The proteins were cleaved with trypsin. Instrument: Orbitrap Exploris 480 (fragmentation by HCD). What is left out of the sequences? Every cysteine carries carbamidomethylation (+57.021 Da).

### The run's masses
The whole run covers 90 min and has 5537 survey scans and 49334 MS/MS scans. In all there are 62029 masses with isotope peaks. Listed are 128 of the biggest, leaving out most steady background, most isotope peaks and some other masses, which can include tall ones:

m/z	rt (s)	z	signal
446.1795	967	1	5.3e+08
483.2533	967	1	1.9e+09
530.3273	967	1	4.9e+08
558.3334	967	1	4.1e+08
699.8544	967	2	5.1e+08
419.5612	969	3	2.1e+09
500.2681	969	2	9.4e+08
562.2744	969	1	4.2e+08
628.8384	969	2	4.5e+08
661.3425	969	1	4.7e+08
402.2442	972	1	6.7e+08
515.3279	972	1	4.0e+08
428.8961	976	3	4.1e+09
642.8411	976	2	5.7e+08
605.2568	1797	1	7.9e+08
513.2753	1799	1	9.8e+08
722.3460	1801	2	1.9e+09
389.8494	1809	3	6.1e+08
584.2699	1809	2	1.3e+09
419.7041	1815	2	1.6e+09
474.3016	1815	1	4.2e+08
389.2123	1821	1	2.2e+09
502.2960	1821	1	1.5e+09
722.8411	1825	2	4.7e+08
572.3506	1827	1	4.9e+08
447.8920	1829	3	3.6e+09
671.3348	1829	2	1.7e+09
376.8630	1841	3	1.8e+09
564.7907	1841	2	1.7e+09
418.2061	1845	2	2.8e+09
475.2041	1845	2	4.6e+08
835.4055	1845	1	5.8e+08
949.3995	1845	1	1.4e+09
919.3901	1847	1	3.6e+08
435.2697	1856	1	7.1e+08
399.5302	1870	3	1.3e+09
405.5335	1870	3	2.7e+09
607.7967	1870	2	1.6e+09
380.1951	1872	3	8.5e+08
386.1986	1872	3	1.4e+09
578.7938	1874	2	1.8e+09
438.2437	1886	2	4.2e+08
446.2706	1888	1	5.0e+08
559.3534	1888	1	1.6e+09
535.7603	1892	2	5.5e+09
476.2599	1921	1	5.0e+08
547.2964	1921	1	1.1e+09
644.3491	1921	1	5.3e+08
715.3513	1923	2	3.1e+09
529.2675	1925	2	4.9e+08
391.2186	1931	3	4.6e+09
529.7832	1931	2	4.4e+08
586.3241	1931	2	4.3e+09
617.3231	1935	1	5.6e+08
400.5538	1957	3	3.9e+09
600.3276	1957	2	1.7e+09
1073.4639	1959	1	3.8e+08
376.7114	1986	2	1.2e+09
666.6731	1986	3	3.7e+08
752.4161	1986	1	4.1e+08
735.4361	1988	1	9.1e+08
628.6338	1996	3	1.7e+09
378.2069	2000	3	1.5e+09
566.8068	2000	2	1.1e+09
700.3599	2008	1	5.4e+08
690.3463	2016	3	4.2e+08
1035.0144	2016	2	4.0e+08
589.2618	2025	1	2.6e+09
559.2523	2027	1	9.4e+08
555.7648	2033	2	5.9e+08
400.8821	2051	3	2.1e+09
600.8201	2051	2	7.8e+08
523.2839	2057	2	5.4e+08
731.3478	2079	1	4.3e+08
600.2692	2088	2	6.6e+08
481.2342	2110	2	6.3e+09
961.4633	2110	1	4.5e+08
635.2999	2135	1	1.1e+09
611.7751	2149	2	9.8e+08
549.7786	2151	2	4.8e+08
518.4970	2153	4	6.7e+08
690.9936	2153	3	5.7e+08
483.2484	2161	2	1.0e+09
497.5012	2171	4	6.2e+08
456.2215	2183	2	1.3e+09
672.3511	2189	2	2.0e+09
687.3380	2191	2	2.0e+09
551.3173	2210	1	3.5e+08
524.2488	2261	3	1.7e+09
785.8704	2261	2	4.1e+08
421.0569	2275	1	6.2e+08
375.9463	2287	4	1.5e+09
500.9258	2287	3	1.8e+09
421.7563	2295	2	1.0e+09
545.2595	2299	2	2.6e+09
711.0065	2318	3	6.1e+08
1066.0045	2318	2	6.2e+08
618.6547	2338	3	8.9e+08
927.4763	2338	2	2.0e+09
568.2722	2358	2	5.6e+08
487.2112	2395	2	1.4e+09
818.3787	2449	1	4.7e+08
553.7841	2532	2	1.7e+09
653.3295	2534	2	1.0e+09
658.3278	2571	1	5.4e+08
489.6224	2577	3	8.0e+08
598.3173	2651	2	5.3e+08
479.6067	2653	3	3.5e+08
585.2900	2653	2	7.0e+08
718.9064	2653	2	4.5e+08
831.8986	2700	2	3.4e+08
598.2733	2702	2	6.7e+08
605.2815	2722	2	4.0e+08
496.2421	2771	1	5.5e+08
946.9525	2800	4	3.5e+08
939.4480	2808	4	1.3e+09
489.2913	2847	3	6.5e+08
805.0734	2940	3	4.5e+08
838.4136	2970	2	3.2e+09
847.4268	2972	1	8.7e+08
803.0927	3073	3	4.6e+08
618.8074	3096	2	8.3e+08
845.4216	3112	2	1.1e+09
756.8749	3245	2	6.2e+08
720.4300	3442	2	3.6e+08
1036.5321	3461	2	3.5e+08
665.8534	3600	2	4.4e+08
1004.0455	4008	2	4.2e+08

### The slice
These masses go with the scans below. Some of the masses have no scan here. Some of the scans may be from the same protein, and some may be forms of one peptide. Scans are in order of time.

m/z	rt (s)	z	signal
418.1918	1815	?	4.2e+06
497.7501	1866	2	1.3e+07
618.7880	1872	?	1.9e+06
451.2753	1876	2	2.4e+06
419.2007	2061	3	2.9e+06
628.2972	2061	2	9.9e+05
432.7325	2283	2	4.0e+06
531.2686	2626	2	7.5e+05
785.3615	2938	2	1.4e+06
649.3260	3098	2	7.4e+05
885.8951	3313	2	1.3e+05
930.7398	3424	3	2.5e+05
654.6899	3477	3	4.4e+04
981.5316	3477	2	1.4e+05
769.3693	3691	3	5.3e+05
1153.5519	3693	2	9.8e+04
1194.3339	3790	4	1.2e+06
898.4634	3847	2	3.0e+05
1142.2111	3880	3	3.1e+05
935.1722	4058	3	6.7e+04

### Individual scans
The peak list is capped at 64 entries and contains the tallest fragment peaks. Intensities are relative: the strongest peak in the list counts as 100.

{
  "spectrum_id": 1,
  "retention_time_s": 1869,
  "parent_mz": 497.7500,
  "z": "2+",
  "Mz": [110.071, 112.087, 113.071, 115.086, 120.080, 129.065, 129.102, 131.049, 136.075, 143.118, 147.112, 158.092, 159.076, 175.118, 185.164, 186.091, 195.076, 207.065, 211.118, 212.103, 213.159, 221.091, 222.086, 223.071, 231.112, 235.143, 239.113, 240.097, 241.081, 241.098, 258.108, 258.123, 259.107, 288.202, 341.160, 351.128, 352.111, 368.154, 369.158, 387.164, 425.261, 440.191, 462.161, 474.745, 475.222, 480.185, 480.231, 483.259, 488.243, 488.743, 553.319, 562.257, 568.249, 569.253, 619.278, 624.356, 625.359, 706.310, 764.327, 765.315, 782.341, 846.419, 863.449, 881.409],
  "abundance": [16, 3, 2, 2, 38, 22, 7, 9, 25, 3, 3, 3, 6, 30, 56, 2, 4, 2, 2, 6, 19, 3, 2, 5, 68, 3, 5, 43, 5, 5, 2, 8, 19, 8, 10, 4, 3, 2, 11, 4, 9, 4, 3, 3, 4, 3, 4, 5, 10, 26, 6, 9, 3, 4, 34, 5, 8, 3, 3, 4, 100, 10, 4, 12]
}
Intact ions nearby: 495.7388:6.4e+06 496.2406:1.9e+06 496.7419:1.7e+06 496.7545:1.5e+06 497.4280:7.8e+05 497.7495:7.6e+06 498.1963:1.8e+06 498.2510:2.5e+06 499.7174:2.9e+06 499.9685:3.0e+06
Ions assigned: [(175.118, "y1"), (475.222, "y4"), (562.257, "y5"), (619.278, "y6"), (782.341, "y7"), (881.409, "y8"), (213.159, "b2"), (158.092, "y1-NH3"), (764.327, "y7-H2O"), (765.315, "y7-NH3"), (185.164, "a2"), (488.743, "prec-H2O++"), (221.091, "internal YG"), (112.087, "imm R-NH3"), (136.075, "imm Y")]
Candidates:
  IVYGSGNER 98%
From: hypothetical protein (DARMORV10_A06P04770.1, A0A816S812)

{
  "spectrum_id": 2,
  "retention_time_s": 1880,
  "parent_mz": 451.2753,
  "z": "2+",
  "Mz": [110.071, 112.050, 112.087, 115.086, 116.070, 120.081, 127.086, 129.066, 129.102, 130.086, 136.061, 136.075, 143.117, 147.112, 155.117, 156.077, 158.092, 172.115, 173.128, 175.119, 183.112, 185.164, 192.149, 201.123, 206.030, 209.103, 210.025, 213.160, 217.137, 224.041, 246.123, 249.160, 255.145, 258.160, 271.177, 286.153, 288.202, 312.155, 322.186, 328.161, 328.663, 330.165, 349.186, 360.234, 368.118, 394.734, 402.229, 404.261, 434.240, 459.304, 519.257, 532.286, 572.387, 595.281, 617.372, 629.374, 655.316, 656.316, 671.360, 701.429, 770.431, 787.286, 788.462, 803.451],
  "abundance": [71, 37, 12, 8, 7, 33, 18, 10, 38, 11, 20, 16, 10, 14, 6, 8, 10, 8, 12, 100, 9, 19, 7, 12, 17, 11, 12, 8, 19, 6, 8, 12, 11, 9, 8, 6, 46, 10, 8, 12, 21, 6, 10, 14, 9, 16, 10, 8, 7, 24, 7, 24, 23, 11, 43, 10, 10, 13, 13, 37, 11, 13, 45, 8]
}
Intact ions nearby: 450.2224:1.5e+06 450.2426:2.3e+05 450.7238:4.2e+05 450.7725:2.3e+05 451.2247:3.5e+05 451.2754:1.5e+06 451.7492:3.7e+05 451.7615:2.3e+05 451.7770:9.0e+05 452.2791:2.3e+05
Ions assigned: [(175.119, "y1"), (360.234, "y3"), (459.304, "y4"), (572.387, "y5"), (701.429, "y6"), (788.462, "y7"), (394.734, "y7++"), (201.123, "b2"), (330.165, "b3"), (158.092, "y1-NH3"), (183.112, "b2-H2O"), (312.155, "b3-H2O"), (173.128, "a2"), (112.087, "imm R-NH3")]
Candidates:
  LSELVGKR 95%
From: Xylose isomerase (BnaC09g32660D, A0A078GKV7)

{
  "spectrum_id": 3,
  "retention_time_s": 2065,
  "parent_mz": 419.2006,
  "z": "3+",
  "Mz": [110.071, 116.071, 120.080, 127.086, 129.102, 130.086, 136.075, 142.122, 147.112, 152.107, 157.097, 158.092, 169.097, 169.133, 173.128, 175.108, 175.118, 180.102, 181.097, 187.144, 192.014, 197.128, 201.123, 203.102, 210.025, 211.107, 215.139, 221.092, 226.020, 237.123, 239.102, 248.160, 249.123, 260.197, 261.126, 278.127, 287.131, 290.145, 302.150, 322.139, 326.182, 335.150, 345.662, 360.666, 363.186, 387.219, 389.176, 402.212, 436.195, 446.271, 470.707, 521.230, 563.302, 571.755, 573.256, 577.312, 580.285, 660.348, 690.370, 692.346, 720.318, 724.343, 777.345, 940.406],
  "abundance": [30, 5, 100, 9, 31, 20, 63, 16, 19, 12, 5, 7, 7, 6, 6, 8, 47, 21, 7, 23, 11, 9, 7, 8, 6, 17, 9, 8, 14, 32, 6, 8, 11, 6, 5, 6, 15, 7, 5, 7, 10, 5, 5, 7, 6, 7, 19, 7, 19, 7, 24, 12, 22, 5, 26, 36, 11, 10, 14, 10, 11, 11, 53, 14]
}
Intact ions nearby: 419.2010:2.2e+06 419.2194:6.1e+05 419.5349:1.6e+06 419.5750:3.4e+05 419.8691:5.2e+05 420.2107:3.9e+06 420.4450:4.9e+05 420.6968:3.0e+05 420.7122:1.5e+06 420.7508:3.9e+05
Ions assigned: [(175.118, "y1"), (335.150, "y2"), (436.195, "y3"), (573.256, "y4"), (287.131, "y4++"), (720.318, "y5"), (360.666, "y5++"), (777.345, "y6"), (389.176, "y6++"), (940.406, "y7"), (470.707, "y7++"), (521.230, "y8++"), (571.755, "y9++"), (215.139, "b2"), (158.092, "y1-NH3"), (278.127, "y4-H2O++"), (197.128, "b2-H2O"), (187.144, "a2"), (175.108, "internal TT-CO"), (203.102, "internal TT"), (221.092, "internal YG"), (322.139, "internal TYG"), (110.071, "imm H"), (120.080, "imm F"), (136.075, "imm Y")]
Candidates:
  LTTYGFHTCR 99%
From: Pollen Ole e 1 allergen and extensin family protein (HID58_059136, A0ABQ7ZS11)

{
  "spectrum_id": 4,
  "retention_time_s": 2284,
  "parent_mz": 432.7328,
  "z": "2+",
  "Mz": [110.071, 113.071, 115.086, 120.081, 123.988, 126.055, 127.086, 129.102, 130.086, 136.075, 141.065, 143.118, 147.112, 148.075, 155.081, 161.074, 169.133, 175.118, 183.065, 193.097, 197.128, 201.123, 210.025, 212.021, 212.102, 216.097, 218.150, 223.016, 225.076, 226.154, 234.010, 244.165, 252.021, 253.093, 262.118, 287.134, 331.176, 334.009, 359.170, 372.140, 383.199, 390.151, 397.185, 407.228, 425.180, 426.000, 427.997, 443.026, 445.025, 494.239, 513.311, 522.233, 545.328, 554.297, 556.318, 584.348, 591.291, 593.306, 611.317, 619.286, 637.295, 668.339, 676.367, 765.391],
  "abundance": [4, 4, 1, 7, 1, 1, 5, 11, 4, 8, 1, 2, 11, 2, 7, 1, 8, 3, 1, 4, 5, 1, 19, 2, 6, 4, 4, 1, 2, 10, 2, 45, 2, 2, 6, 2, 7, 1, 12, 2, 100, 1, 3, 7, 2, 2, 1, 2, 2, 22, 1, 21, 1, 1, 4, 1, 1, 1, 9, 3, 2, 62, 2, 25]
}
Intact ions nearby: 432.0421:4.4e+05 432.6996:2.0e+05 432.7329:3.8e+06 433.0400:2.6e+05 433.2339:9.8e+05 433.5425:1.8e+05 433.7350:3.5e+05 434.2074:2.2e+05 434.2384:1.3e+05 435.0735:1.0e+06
Ions assigned: [(147.112, "y1"), (244.165, "y2"), (407.228, "y3"), (554.297, "y4"), (611.317, "y5"), (668.339, "y6"), (765.391, "y7"), (383.199, "y7++"), (197.128, "b2"), (129.102, "y1-H2O"), (130.086, "y1-NH3"), (169.133, "a2"), (226.154, "a3"), (127.086, "internal PG-CO"), (155.081, "internal PG"), (212.102, "internal PGG"), (262.118, "internal GGF"), (359.170, "internal PGGF"), (425.180, "internal GGFY"), (522.233, "internal PGGFY"), (619.286, "internal PGGFYP"), (120.081, "imm F"), (136.075, "imm Y")]
Candidates:
  VPGGFYPK 99%
From: hypothetical protein (DARMORV10_A06P04770.1, A0A816S812)

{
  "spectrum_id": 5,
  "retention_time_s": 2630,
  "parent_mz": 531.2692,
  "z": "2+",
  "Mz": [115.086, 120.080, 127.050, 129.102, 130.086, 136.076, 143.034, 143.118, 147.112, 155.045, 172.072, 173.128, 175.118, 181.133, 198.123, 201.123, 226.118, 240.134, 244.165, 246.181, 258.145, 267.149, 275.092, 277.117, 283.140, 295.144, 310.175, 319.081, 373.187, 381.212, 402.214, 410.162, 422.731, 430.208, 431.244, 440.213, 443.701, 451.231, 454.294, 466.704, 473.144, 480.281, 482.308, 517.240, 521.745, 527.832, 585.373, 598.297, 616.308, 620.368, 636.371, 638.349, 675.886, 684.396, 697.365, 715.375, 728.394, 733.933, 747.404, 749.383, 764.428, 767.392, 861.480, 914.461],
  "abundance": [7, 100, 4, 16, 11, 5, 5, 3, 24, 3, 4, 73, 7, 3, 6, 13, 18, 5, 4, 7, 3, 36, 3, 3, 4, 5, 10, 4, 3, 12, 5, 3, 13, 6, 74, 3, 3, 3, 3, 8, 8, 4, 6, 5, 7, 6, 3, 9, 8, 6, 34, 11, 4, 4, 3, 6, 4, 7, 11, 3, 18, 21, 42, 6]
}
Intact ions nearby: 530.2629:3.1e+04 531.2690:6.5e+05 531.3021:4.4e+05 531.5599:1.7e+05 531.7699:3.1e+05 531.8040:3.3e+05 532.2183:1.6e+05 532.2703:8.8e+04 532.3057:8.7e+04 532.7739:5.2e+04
Ions assigned: [(147.112, "y1"), (310.175, "y2"), (381.212, "y3"), (480.281, "y4"), (638.349, "y6"), (767.392, "y7"), (914.461, "y8"), (295.144, "b2"), (129.102, "y1-H2O"), (130.086, "y1-NH3"), (749.383, "y7-H2O"), (267.149, "a2"), (240.134, "internal SAV-H2O"), (258.145, "internal SAV"), (120.080, "imm F"), (136.076, "imm Y")]
Candidates:
  FFESAVAYK 99%
From: Xylose isomerase (BnaC09g32660D, A0A078GKV7)

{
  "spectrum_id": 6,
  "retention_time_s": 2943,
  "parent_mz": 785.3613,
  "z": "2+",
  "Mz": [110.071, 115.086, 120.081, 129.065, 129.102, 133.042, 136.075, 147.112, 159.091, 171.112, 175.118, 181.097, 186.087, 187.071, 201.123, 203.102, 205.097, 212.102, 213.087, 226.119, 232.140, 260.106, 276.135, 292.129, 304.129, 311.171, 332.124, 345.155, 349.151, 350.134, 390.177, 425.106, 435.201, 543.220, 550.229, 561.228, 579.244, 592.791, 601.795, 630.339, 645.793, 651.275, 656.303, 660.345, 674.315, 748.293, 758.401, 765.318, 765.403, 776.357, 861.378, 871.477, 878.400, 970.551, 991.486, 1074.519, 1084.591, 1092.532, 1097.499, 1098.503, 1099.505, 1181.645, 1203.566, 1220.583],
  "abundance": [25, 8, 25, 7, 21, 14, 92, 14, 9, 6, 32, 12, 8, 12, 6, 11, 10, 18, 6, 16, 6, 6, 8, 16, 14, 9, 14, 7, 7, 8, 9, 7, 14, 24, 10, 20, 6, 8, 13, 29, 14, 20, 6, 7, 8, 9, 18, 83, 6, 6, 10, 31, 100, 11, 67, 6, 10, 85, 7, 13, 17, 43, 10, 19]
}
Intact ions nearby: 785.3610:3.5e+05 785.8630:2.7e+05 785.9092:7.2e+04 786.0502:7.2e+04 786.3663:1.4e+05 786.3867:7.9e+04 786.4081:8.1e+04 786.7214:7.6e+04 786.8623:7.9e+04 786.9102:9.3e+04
Ions assigned: [(175.118, "y1"), (435.201, "y3"), (550.229, "y4"), (651.275, "y5"), (765.318, "y6"), (878.400, "y7"), (991.486, "y8"), (1092.532, "y9"), (1220.583, "y10"), (187.071, "b2"), (350.134, "b3"), (579.244, "b5"), (748.293, "y6-NH3"), (861.378, "y7-NH3"), (1074.519, "y9-H2O"), (1203.566, "y10-NH3"), (601.795, "y10-H2O++"), (332.124, "b3-H2O"), (561.228, "b5-H2O"), (674.315, "b6-H2O"), (776.357, "prec-H2O++"), (292.129, "internal YQ"), (349.151, "internal GYQ"), (136.075, "imm Y")]
Candidates:
  EGYQTLLNTDMER 99%
From: Xylose isomerase (BnaC09g32660D, A0A078GKV7)

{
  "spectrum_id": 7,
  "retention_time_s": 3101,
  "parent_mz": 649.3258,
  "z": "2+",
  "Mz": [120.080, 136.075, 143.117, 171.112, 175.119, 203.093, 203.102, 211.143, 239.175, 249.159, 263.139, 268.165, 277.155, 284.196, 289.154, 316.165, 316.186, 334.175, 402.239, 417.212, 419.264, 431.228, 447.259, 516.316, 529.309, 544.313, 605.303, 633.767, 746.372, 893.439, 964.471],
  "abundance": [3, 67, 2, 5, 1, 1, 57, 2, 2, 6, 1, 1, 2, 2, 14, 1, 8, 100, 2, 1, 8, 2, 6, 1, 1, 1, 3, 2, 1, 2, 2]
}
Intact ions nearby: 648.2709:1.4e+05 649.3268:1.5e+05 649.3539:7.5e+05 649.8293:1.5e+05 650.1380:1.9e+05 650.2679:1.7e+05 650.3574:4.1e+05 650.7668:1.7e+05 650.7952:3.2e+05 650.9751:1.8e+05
Ions assigned: [(175.119, "y1"), (746.372, "y5"), (893.439, "y6"), (964.471, "y7"), (334.175, "b3"), (316.165, "b3-H2O"), (120.080, "imm F")]
Candidates:
  FSVAFWHTFR 90%
From: Xylose isomerase (BnaC09g32660D, A0A078GKV7)

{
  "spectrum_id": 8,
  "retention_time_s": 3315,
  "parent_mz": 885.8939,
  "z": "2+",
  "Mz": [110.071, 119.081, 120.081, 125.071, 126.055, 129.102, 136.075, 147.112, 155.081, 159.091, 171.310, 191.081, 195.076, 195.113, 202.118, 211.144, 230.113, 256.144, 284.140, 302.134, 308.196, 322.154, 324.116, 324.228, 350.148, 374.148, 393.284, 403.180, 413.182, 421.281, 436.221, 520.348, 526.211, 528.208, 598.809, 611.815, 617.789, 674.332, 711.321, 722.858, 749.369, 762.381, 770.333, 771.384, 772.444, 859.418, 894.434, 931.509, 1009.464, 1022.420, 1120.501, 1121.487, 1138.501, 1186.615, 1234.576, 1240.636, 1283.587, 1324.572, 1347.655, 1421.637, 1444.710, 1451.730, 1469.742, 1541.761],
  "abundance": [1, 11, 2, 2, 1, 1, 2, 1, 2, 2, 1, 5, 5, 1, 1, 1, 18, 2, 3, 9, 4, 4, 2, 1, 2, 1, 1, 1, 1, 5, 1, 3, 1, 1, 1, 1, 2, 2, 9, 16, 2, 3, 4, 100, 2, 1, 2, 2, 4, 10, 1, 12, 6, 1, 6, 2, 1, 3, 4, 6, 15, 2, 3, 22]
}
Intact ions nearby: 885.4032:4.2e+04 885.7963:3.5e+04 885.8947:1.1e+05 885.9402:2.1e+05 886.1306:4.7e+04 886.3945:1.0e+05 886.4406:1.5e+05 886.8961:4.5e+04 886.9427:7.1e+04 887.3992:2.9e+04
Ions assigned: [(147.112, "y1"), (436.221, "y4"), (894.434, "y9"), (1009.464, "y10"), (1138.501, "y11"), (1324.572, "y12"), (1421.637, "y13"), (711.321, "y13++"), (350.148, "b2"), (129.102, "y1-H2O"), (1120.501, "y11-H2O"), (322.154, "a2"), (136.075, "imm Y"), (159.091, "imm W")]
Candidates:
  YWPWEDGTNSVSMAK 99%
From: Xylose isomerase (BnaC09g32660D, A0A078GKV7)

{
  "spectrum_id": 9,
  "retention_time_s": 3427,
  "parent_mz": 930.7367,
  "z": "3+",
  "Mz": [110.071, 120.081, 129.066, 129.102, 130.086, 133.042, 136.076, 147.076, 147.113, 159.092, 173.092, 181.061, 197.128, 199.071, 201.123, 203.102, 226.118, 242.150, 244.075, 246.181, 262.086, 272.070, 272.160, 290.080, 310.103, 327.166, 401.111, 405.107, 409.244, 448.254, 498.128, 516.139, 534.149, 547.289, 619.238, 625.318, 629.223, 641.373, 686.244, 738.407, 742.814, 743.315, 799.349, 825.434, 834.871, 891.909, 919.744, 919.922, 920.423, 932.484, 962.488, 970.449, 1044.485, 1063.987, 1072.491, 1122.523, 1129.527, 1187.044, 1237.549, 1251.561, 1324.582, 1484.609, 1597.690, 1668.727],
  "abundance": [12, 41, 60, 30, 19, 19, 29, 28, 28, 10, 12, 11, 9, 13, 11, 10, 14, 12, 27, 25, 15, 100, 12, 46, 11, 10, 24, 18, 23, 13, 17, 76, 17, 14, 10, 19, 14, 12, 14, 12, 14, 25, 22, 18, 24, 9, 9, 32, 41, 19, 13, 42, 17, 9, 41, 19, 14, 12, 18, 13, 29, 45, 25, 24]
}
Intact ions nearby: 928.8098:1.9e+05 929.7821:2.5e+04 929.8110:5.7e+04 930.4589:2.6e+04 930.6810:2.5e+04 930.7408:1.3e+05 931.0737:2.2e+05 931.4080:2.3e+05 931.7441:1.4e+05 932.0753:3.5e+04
Ions assigned: [(147.113, "y1"), (246.181, "y2"), (409.244, "y3"), (625.318, "y5"), (738.407, "y6"), (825.434, "y7"), (962.488, "y8"), (1122.523, "y9"), (1237.549, "y10"), (1324.582, "y11"), (1484.609, "y12"), (742.814, "y12++"), (1597.690, "y13"), (799.349, "y13++"), (1668.727, "y14"), (834.871, "y14++"), (919.922, "y16++"), (970.449, "y17++"), (1072.491, "y19++"), (290.080, "b2"), (534.149, "b4"), (129.102, "y1-H2O"), (130.086, "y1-NH3"), (1063.987, "y19-NH3++"), (272.070, "b2-H2O"), (401.111, "b3-H2O"), (516.139, "b4-H2O"), (629.223, "b5-H2O"), (686.244, "b6-H2O"), (262.086, "a2"), (201.123, "internal SL"), (242.150, "internal GLA"), (272.160, "internal TGL"), (405.107, "internal CED"), (110.071, "imm H"), (120.081, "imm F"), (133.042, "imm C(cam)"), (136.076, "imm Y"), (920.423, "y16++ 13C")]
Candidates:
  ECEDLGFTGLALCSDCHSLSEYVK 99%
From: Selenoprotein F (DARMORV10_A09P67320.1, A0A816PSD6)

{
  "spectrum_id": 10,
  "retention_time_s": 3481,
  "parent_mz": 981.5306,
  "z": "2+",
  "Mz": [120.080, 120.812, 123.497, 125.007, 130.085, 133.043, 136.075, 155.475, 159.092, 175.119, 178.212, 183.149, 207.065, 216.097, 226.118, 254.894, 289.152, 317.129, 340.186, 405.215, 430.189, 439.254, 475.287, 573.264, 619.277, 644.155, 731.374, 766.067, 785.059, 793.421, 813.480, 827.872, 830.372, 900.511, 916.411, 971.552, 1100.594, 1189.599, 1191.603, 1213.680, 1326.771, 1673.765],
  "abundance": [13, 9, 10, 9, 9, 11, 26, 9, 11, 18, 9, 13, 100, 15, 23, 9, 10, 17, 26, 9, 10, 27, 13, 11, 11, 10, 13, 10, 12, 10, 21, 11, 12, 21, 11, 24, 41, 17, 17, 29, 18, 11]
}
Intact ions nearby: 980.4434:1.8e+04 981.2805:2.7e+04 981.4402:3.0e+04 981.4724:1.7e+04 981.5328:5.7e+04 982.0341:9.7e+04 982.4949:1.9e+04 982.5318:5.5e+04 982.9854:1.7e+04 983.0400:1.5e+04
Ions assigned: [(475.287, "y5"), (813.480, "y8"), (900.511, "y9"), (971.552, "y10"), (1100.594, "y11"), (1213.680, "y12"), (1326.771, "y13"), (130.085, "y1-NH3"), (619.277, "b6-NH3"), (731.374, "b7-H2O"), (136.075, "imm Y")]
Candidates:
  YSGINTLLEASPLQGATVK 90%
From: Pollen Ole e 1 allergen and extensin family protein (HID58_059136, A0ABQ7ZS11)

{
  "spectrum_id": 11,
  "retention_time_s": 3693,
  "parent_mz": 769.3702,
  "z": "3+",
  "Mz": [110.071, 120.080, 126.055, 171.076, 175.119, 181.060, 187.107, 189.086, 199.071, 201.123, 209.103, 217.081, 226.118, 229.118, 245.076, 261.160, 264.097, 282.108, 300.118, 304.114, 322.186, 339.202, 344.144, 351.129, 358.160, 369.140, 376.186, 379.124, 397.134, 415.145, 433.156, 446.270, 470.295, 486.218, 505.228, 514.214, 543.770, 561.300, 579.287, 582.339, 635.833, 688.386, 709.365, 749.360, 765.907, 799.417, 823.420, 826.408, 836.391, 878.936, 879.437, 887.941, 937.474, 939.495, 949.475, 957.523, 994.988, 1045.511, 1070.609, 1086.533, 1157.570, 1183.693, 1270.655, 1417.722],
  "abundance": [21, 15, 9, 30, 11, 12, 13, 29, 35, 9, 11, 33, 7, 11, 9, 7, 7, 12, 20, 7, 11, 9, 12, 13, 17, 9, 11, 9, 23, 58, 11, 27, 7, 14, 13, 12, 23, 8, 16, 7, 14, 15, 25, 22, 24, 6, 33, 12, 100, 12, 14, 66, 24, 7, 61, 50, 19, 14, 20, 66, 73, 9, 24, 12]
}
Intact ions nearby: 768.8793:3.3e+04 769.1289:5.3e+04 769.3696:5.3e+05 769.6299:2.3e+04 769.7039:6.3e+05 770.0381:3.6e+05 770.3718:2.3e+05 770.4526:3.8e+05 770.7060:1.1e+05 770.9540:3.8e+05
Ions assigned: [(175.119, "y1"), (446.270, "y4"), (561.300, "y5"), (749.360, "y7"), (836.391, "y8"), (949.475, "y9"), (1086.533, "y10"), (543.770, "y10++"), (1157.570, "y11"), (579.287, "y11++"), (1270.655, "y12"), (635.833, "y12++"), (1417.722, "y13"), (709.365, "y13++"), (765.907, "y14++"), (823.420, "y15++"), (887.941, "y16++"), (937.474, "y17++"), (994.988, "y18++"), (1045.511, "y19++"), (217.081, "b2"), (433.156, "b4"), (878.936, "y16-H2O++"), (199.071, "b2-H2O"), (300.118, "b3-H2O"), (415.145, "b4-H2O"), (514.214, "b5-H2O"), (189.086, "a2"), (201.123, "internal IS"), (209.103, "internal AH"), (229.118, "internal VE"), (245.076, "internal ED"), (261.160, "internal LF"), (304.114, "internal STD"), (322.186, "internal IAH"), (344.144, "internal DVE"), (358.160, "internal EDL"), (376.186, "internal DLF"), (505.228, "internal EDLF"), (110.071, "imm H"), (120.080, "imm F"), (879.437, "y16-H2O++ 13C")]
Candidates:
  ESTDVEDLFIAHISGMDTVAR 99%
From: Xylose isomerase (BnaC09g32660D, A0A078GKV7)

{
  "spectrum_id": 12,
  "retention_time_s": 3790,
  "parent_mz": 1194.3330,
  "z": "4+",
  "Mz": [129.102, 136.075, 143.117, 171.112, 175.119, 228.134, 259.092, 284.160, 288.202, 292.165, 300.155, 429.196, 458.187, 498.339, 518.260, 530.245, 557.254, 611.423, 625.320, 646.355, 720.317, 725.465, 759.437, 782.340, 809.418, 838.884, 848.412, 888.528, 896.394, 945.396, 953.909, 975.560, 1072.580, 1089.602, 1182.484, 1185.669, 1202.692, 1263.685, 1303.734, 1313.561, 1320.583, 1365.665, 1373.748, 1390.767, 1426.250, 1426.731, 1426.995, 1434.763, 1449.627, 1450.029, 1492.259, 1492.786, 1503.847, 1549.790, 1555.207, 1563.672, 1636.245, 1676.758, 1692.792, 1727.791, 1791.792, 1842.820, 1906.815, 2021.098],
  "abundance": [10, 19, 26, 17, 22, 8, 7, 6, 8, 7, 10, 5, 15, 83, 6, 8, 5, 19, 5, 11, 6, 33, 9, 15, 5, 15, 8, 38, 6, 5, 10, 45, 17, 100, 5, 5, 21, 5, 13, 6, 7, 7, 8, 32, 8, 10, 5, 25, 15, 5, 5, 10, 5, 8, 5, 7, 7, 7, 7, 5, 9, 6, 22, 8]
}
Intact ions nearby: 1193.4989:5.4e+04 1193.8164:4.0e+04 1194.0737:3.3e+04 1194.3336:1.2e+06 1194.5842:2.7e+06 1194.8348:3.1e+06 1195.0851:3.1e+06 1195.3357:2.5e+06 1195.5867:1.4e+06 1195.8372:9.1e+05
Ions assigned: -
Candidates: none found

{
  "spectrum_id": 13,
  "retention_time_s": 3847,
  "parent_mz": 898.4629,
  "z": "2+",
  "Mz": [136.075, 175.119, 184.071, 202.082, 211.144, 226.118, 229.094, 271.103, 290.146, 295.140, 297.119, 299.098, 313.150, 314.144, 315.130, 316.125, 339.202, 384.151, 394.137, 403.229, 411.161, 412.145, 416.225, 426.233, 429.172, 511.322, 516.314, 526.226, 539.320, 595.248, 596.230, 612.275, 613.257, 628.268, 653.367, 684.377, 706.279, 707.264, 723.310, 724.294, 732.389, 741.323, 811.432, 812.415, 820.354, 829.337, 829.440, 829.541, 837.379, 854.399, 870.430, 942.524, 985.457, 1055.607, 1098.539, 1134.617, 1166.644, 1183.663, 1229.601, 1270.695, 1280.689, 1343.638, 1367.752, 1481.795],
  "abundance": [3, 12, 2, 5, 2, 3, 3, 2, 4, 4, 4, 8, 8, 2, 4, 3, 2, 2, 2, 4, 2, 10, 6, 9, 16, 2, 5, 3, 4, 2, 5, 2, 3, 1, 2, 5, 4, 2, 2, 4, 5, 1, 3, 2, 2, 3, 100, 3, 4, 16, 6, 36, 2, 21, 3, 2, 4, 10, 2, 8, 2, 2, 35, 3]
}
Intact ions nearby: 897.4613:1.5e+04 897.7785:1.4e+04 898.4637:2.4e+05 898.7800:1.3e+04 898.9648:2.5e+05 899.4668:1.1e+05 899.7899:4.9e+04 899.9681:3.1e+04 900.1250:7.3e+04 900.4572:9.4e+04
Ions assigned: [(175.119, "y1"), (290.146, "y2"), (403.229, "y3"), (516.314, "y4"), (732.389, "y6"), (829.440, "y7"), (942.524, "y8"), (1055.607, "y9"), (1183.663, "y10"), (1270.695, "y11"), (1367.752, "y12"), (684.377, "y12++"), (1481.795, "y13"), (315.130, "b3"), (429.172, "b4"), (526.226, "b5"), (613.257, "b6"), (854.399, "b8"), (811.432, "y7-H2O"), (812.415, "y7-NH3"), (1166.644, "y10-NH3"), (297.119, "b3-H2O"), (411.161, "b4-H2O"), (412.145, "b4-NH3"), (595.248, "b6-H2O"), (596.230, "b6-NH3"), (723.310, "b7-H2O"), (724.294, "b7-NH3"), (837.379, "b8-NH3"), (184.071, "internal SN-H2O"), (202.082, "internal SN"), (211.144, "internal LP"), (229.094, "internal NN"), (295.140, "internal PSQ-H2O"), (313.150, "internal PSQ"), (316.125, "internal SNN"), (426.233, "internal PSQL"), (539.320, "internal PSQLL")]
Candidates:
  (ac)-ASNNPSQLLPSELIDR 99%
From: U6 snRNA-associated Sm-like protein LSm5 (LSM5, A0ABQ8EE60)

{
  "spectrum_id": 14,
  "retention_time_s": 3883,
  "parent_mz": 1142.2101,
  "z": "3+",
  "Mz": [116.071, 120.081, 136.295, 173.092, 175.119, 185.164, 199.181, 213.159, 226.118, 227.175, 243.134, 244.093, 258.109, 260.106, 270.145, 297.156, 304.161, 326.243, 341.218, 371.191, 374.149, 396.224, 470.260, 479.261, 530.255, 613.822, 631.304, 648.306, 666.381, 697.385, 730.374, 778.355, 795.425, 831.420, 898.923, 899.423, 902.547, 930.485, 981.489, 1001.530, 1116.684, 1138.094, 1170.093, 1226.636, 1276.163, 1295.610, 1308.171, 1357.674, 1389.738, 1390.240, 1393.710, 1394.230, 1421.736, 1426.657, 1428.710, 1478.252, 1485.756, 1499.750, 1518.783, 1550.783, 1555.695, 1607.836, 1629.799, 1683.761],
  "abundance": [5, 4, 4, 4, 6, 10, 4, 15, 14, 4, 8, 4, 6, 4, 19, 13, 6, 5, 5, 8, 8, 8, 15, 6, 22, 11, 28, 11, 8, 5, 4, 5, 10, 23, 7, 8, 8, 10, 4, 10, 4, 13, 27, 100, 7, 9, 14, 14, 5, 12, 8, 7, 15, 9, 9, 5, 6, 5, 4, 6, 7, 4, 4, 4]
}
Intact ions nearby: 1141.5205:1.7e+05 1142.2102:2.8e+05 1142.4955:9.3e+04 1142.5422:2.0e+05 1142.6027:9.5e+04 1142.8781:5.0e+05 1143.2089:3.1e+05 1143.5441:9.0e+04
Ions assigned: [(175.119, "y1"), (304.161, "y2"), (530.255, "y4"), (631.304, "y5"), (730.374, "y6"), (831.420, "y7"), (930.485, "y8"), (1001.530, "y9"), (1226.636, "y11"), (613.822, "y11++"), (1357.674, "y12"), (1428.710, "y13"), (1499.750, "y14"), (227.175, "b2"), (341.218, "b3"), (470.260, "b4"), (666.381, "b6"), (795.425, "b7"), (981.489, "b9"), (1295.610, "b12"), (1426.657, "b13"), (1555.695, "b14"), (1683.761, "b15"), (199.181, "a2"), (226.118, "internal PQ"), (243.134, "internal LE"), (244.093, "internal NE"), (258.109, "internal EQ"), (297.156, "internal PQA"), (371.191, "internal EQL"), (396.224, "internal PQAV")]
Candidates:
  LINEPVEGEENAMEQLEAAMPQAVTVTPEER 99%
From: Ubiquitin receptor RAD23 (DARMORV10_A04P11430.1, A0A817AQQ5)

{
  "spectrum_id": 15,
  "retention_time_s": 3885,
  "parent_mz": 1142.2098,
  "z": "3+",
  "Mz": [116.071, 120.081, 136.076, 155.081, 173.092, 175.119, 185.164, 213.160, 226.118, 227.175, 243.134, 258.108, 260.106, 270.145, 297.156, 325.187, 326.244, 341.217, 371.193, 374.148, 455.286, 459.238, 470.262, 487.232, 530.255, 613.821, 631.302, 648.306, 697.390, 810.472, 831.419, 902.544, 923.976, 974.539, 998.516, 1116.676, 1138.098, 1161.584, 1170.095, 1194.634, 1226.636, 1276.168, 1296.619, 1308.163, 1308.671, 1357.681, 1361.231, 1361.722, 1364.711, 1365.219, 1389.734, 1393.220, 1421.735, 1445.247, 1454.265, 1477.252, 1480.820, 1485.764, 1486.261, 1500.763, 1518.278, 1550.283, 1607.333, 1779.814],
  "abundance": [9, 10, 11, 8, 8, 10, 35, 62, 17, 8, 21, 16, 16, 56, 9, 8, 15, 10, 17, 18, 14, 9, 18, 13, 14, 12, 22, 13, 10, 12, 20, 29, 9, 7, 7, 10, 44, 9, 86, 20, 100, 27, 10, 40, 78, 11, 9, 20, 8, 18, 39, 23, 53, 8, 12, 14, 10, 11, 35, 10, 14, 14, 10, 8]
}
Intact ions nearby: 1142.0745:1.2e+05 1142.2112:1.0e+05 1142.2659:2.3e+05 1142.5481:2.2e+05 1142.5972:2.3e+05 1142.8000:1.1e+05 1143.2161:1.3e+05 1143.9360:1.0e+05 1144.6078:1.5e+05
Same precursor as scan 14 and at about the same time. Recurring here: scan 14's b4, y1, y4, y5, y7, y11, y11++ and y12.
Ions assigned: [(175.119, "y1"), (530.255, "y4"), (631.302, "y5"), (831.419, "y7"), (1226.636, "y11"), (613.821, "y11++"), (1357.681, "y12"), (227.175, "b2"), (341.217, "b3"), (470.262, "b4"), (1779.814, "b16-NH3")]
Candidates:
  LINEPVEGEENAMEQLEAAMPQAVTVTPEER 90%
From: Ubiquitin receptor RAD23 (DARMORV10_A04P11430.1, A0A817AQQ5)

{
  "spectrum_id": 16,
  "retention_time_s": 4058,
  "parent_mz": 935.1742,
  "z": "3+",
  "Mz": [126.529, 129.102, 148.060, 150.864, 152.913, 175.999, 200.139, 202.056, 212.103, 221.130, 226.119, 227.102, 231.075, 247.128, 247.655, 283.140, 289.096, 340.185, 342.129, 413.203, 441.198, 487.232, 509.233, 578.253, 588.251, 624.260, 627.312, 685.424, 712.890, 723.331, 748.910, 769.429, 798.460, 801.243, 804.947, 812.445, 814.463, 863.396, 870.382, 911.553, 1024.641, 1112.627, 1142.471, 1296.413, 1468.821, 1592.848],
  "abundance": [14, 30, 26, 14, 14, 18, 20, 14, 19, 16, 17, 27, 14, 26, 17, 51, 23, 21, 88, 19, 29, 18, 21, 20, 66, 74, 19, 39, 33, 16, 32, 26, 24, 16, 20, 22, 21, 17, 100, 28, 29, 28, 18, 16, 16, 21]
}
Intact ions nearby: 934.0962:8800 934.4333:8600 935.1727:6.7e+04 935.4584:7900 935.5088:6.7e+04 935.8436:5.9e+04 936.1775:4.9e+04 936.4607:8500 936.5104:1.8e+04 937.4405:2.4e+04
Ions assigned: [(148.060, "y1"), (247.128, "y2"), (588.251, "y5"), (870.382, "y9"), (798.460, "b7"), (911.553, "b8"), (1024.641, "b9"), (712.890, "b13++"), (769.429, "b14++"), (804.947, "b15++"), (212.103, "internal PGG"), (226.119, "internal GAP"), (283.140, "internal PGGA"), (342.129, "internal PED"), (441.198, "internal PEDV"), (509.233, "internal PGGAPE")]
Candidates:
  VTKLDQILLN(deam)GNNIAILVPGGAPEDVE 65%
  VTKLDQILLNGN(deam)NIAILVPGGAPEDVE 10%
  VTKLDQILLNGNN(deam)IAILVPGGAPEDVE 10%
Same sequence; the site is what is uncertain.
From: U6 snRNA-associated Sm-like protein LSm5 (LSM5, A0ABQ8EE60)

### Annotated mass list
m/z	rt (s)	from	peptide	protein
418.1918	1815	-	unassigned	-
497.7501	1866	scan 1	IVYGSGNER	hypothetical protein (A0A816S812)
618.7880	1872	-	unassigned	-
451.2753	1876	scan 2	LSELVGKR	Xylose isomerase (A0A078GKV7)
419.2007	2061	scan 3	LTTYGFHTCR	Pollen Ole e 1 allergen and extensin family protein (A0ABQ7ZS11)
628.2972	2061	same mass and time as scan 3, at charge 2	LTTYGFHTCR	Pollen Ole e 1 allergen and extensin family protein (A0ABQ7ZS11)
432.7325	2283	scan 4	VPGGFYPK	hypothetical protein (A0A816S812)
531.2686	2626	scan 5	FFESAVAYK	Xylose isomerase (A0A078GKV7)
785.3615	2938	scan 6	EGYQTLLNTDMER	Xylose isomerase (A0A078GKV7)
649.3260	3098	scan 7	FSVAFWHTFR	Xylose isomerase (A0A078GKV7)
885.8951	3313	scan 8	YWPWEDGTNSVSMAK	Xylose isomerase (A0A078GKV7)
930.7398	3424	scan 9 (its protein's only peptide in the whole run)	ECEDLGFTGLALCSDCHSLSEYVK	Selenoprotein F (A0A816PSD6) (rests on one peptide)
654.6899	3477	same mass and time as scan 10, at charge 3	YSGINTLLEASPLQGATVK	Pollen Ole e 1 allergen and extensin family protein (A0ABQ7ZS11)
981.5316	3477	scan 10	YSGINTLLEASPLQGATVK	Pollen Ole e 1 allergen and extensin family protein (A0ABQ7ZS11)
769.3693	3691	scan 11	ESTDVEDLFIAHISGMDTVAR	Xylose isomerase (A0A078GKV7)
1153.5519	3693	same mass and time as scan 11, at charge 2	ESTDVEDLFIAHISGMDTVAR	Xylose isomerase (A0A078GKV7)
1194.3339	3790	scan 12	unassigned	-
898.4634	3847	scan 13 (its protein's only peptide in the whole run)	(ac)-ASNNPSQLLPSELIDR	LSM5 (rests on one peptide)
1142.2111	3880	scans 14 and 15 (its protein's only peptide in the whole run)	LINEPVEGEENAMEQLEAAMPQAVTVTPEER	Ubiquitin receptor RAD23 (A0A817AQQ5) (rests on one peptide)
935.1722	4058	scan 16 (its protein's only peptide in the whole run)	VTKLDQILLN(deam)GNNIAILVPGGAPEDVE (site uncertain)	LSM5 (rests on one peptide)

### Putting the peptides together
- Scans 1 and 4: 2 peptides of hypothetical protein (DARMORV10_A06P04770.1, A0A816S812). These scans cover residues 281-297 of its 309 residues.
- Scans 2, 5, 6, 7, 8 and 11: 6 peptides of Xylose isomerase (BnaC09g32660D, A0A078GKV7). These scans cover residues 99-108, 121-135, 247-259, 267-275, 400-420 and 434-441 of its 491 residues.
- Scans 3 and 10: 2 peptides of Pollen Ole e 1 allergen and extensin family protein (HID58_059136, A0ABQ7ZS11). These scans cover residues 76-94 and 124-133 of its 192 residues.
- Scans 13 and 16: 2 peptides of U6 snRNA-associated Sm-like protein LSm5 (LSM5, A0ABQ8EE60). These scans cover residues 2-17 and 63-89 of its 89 residues.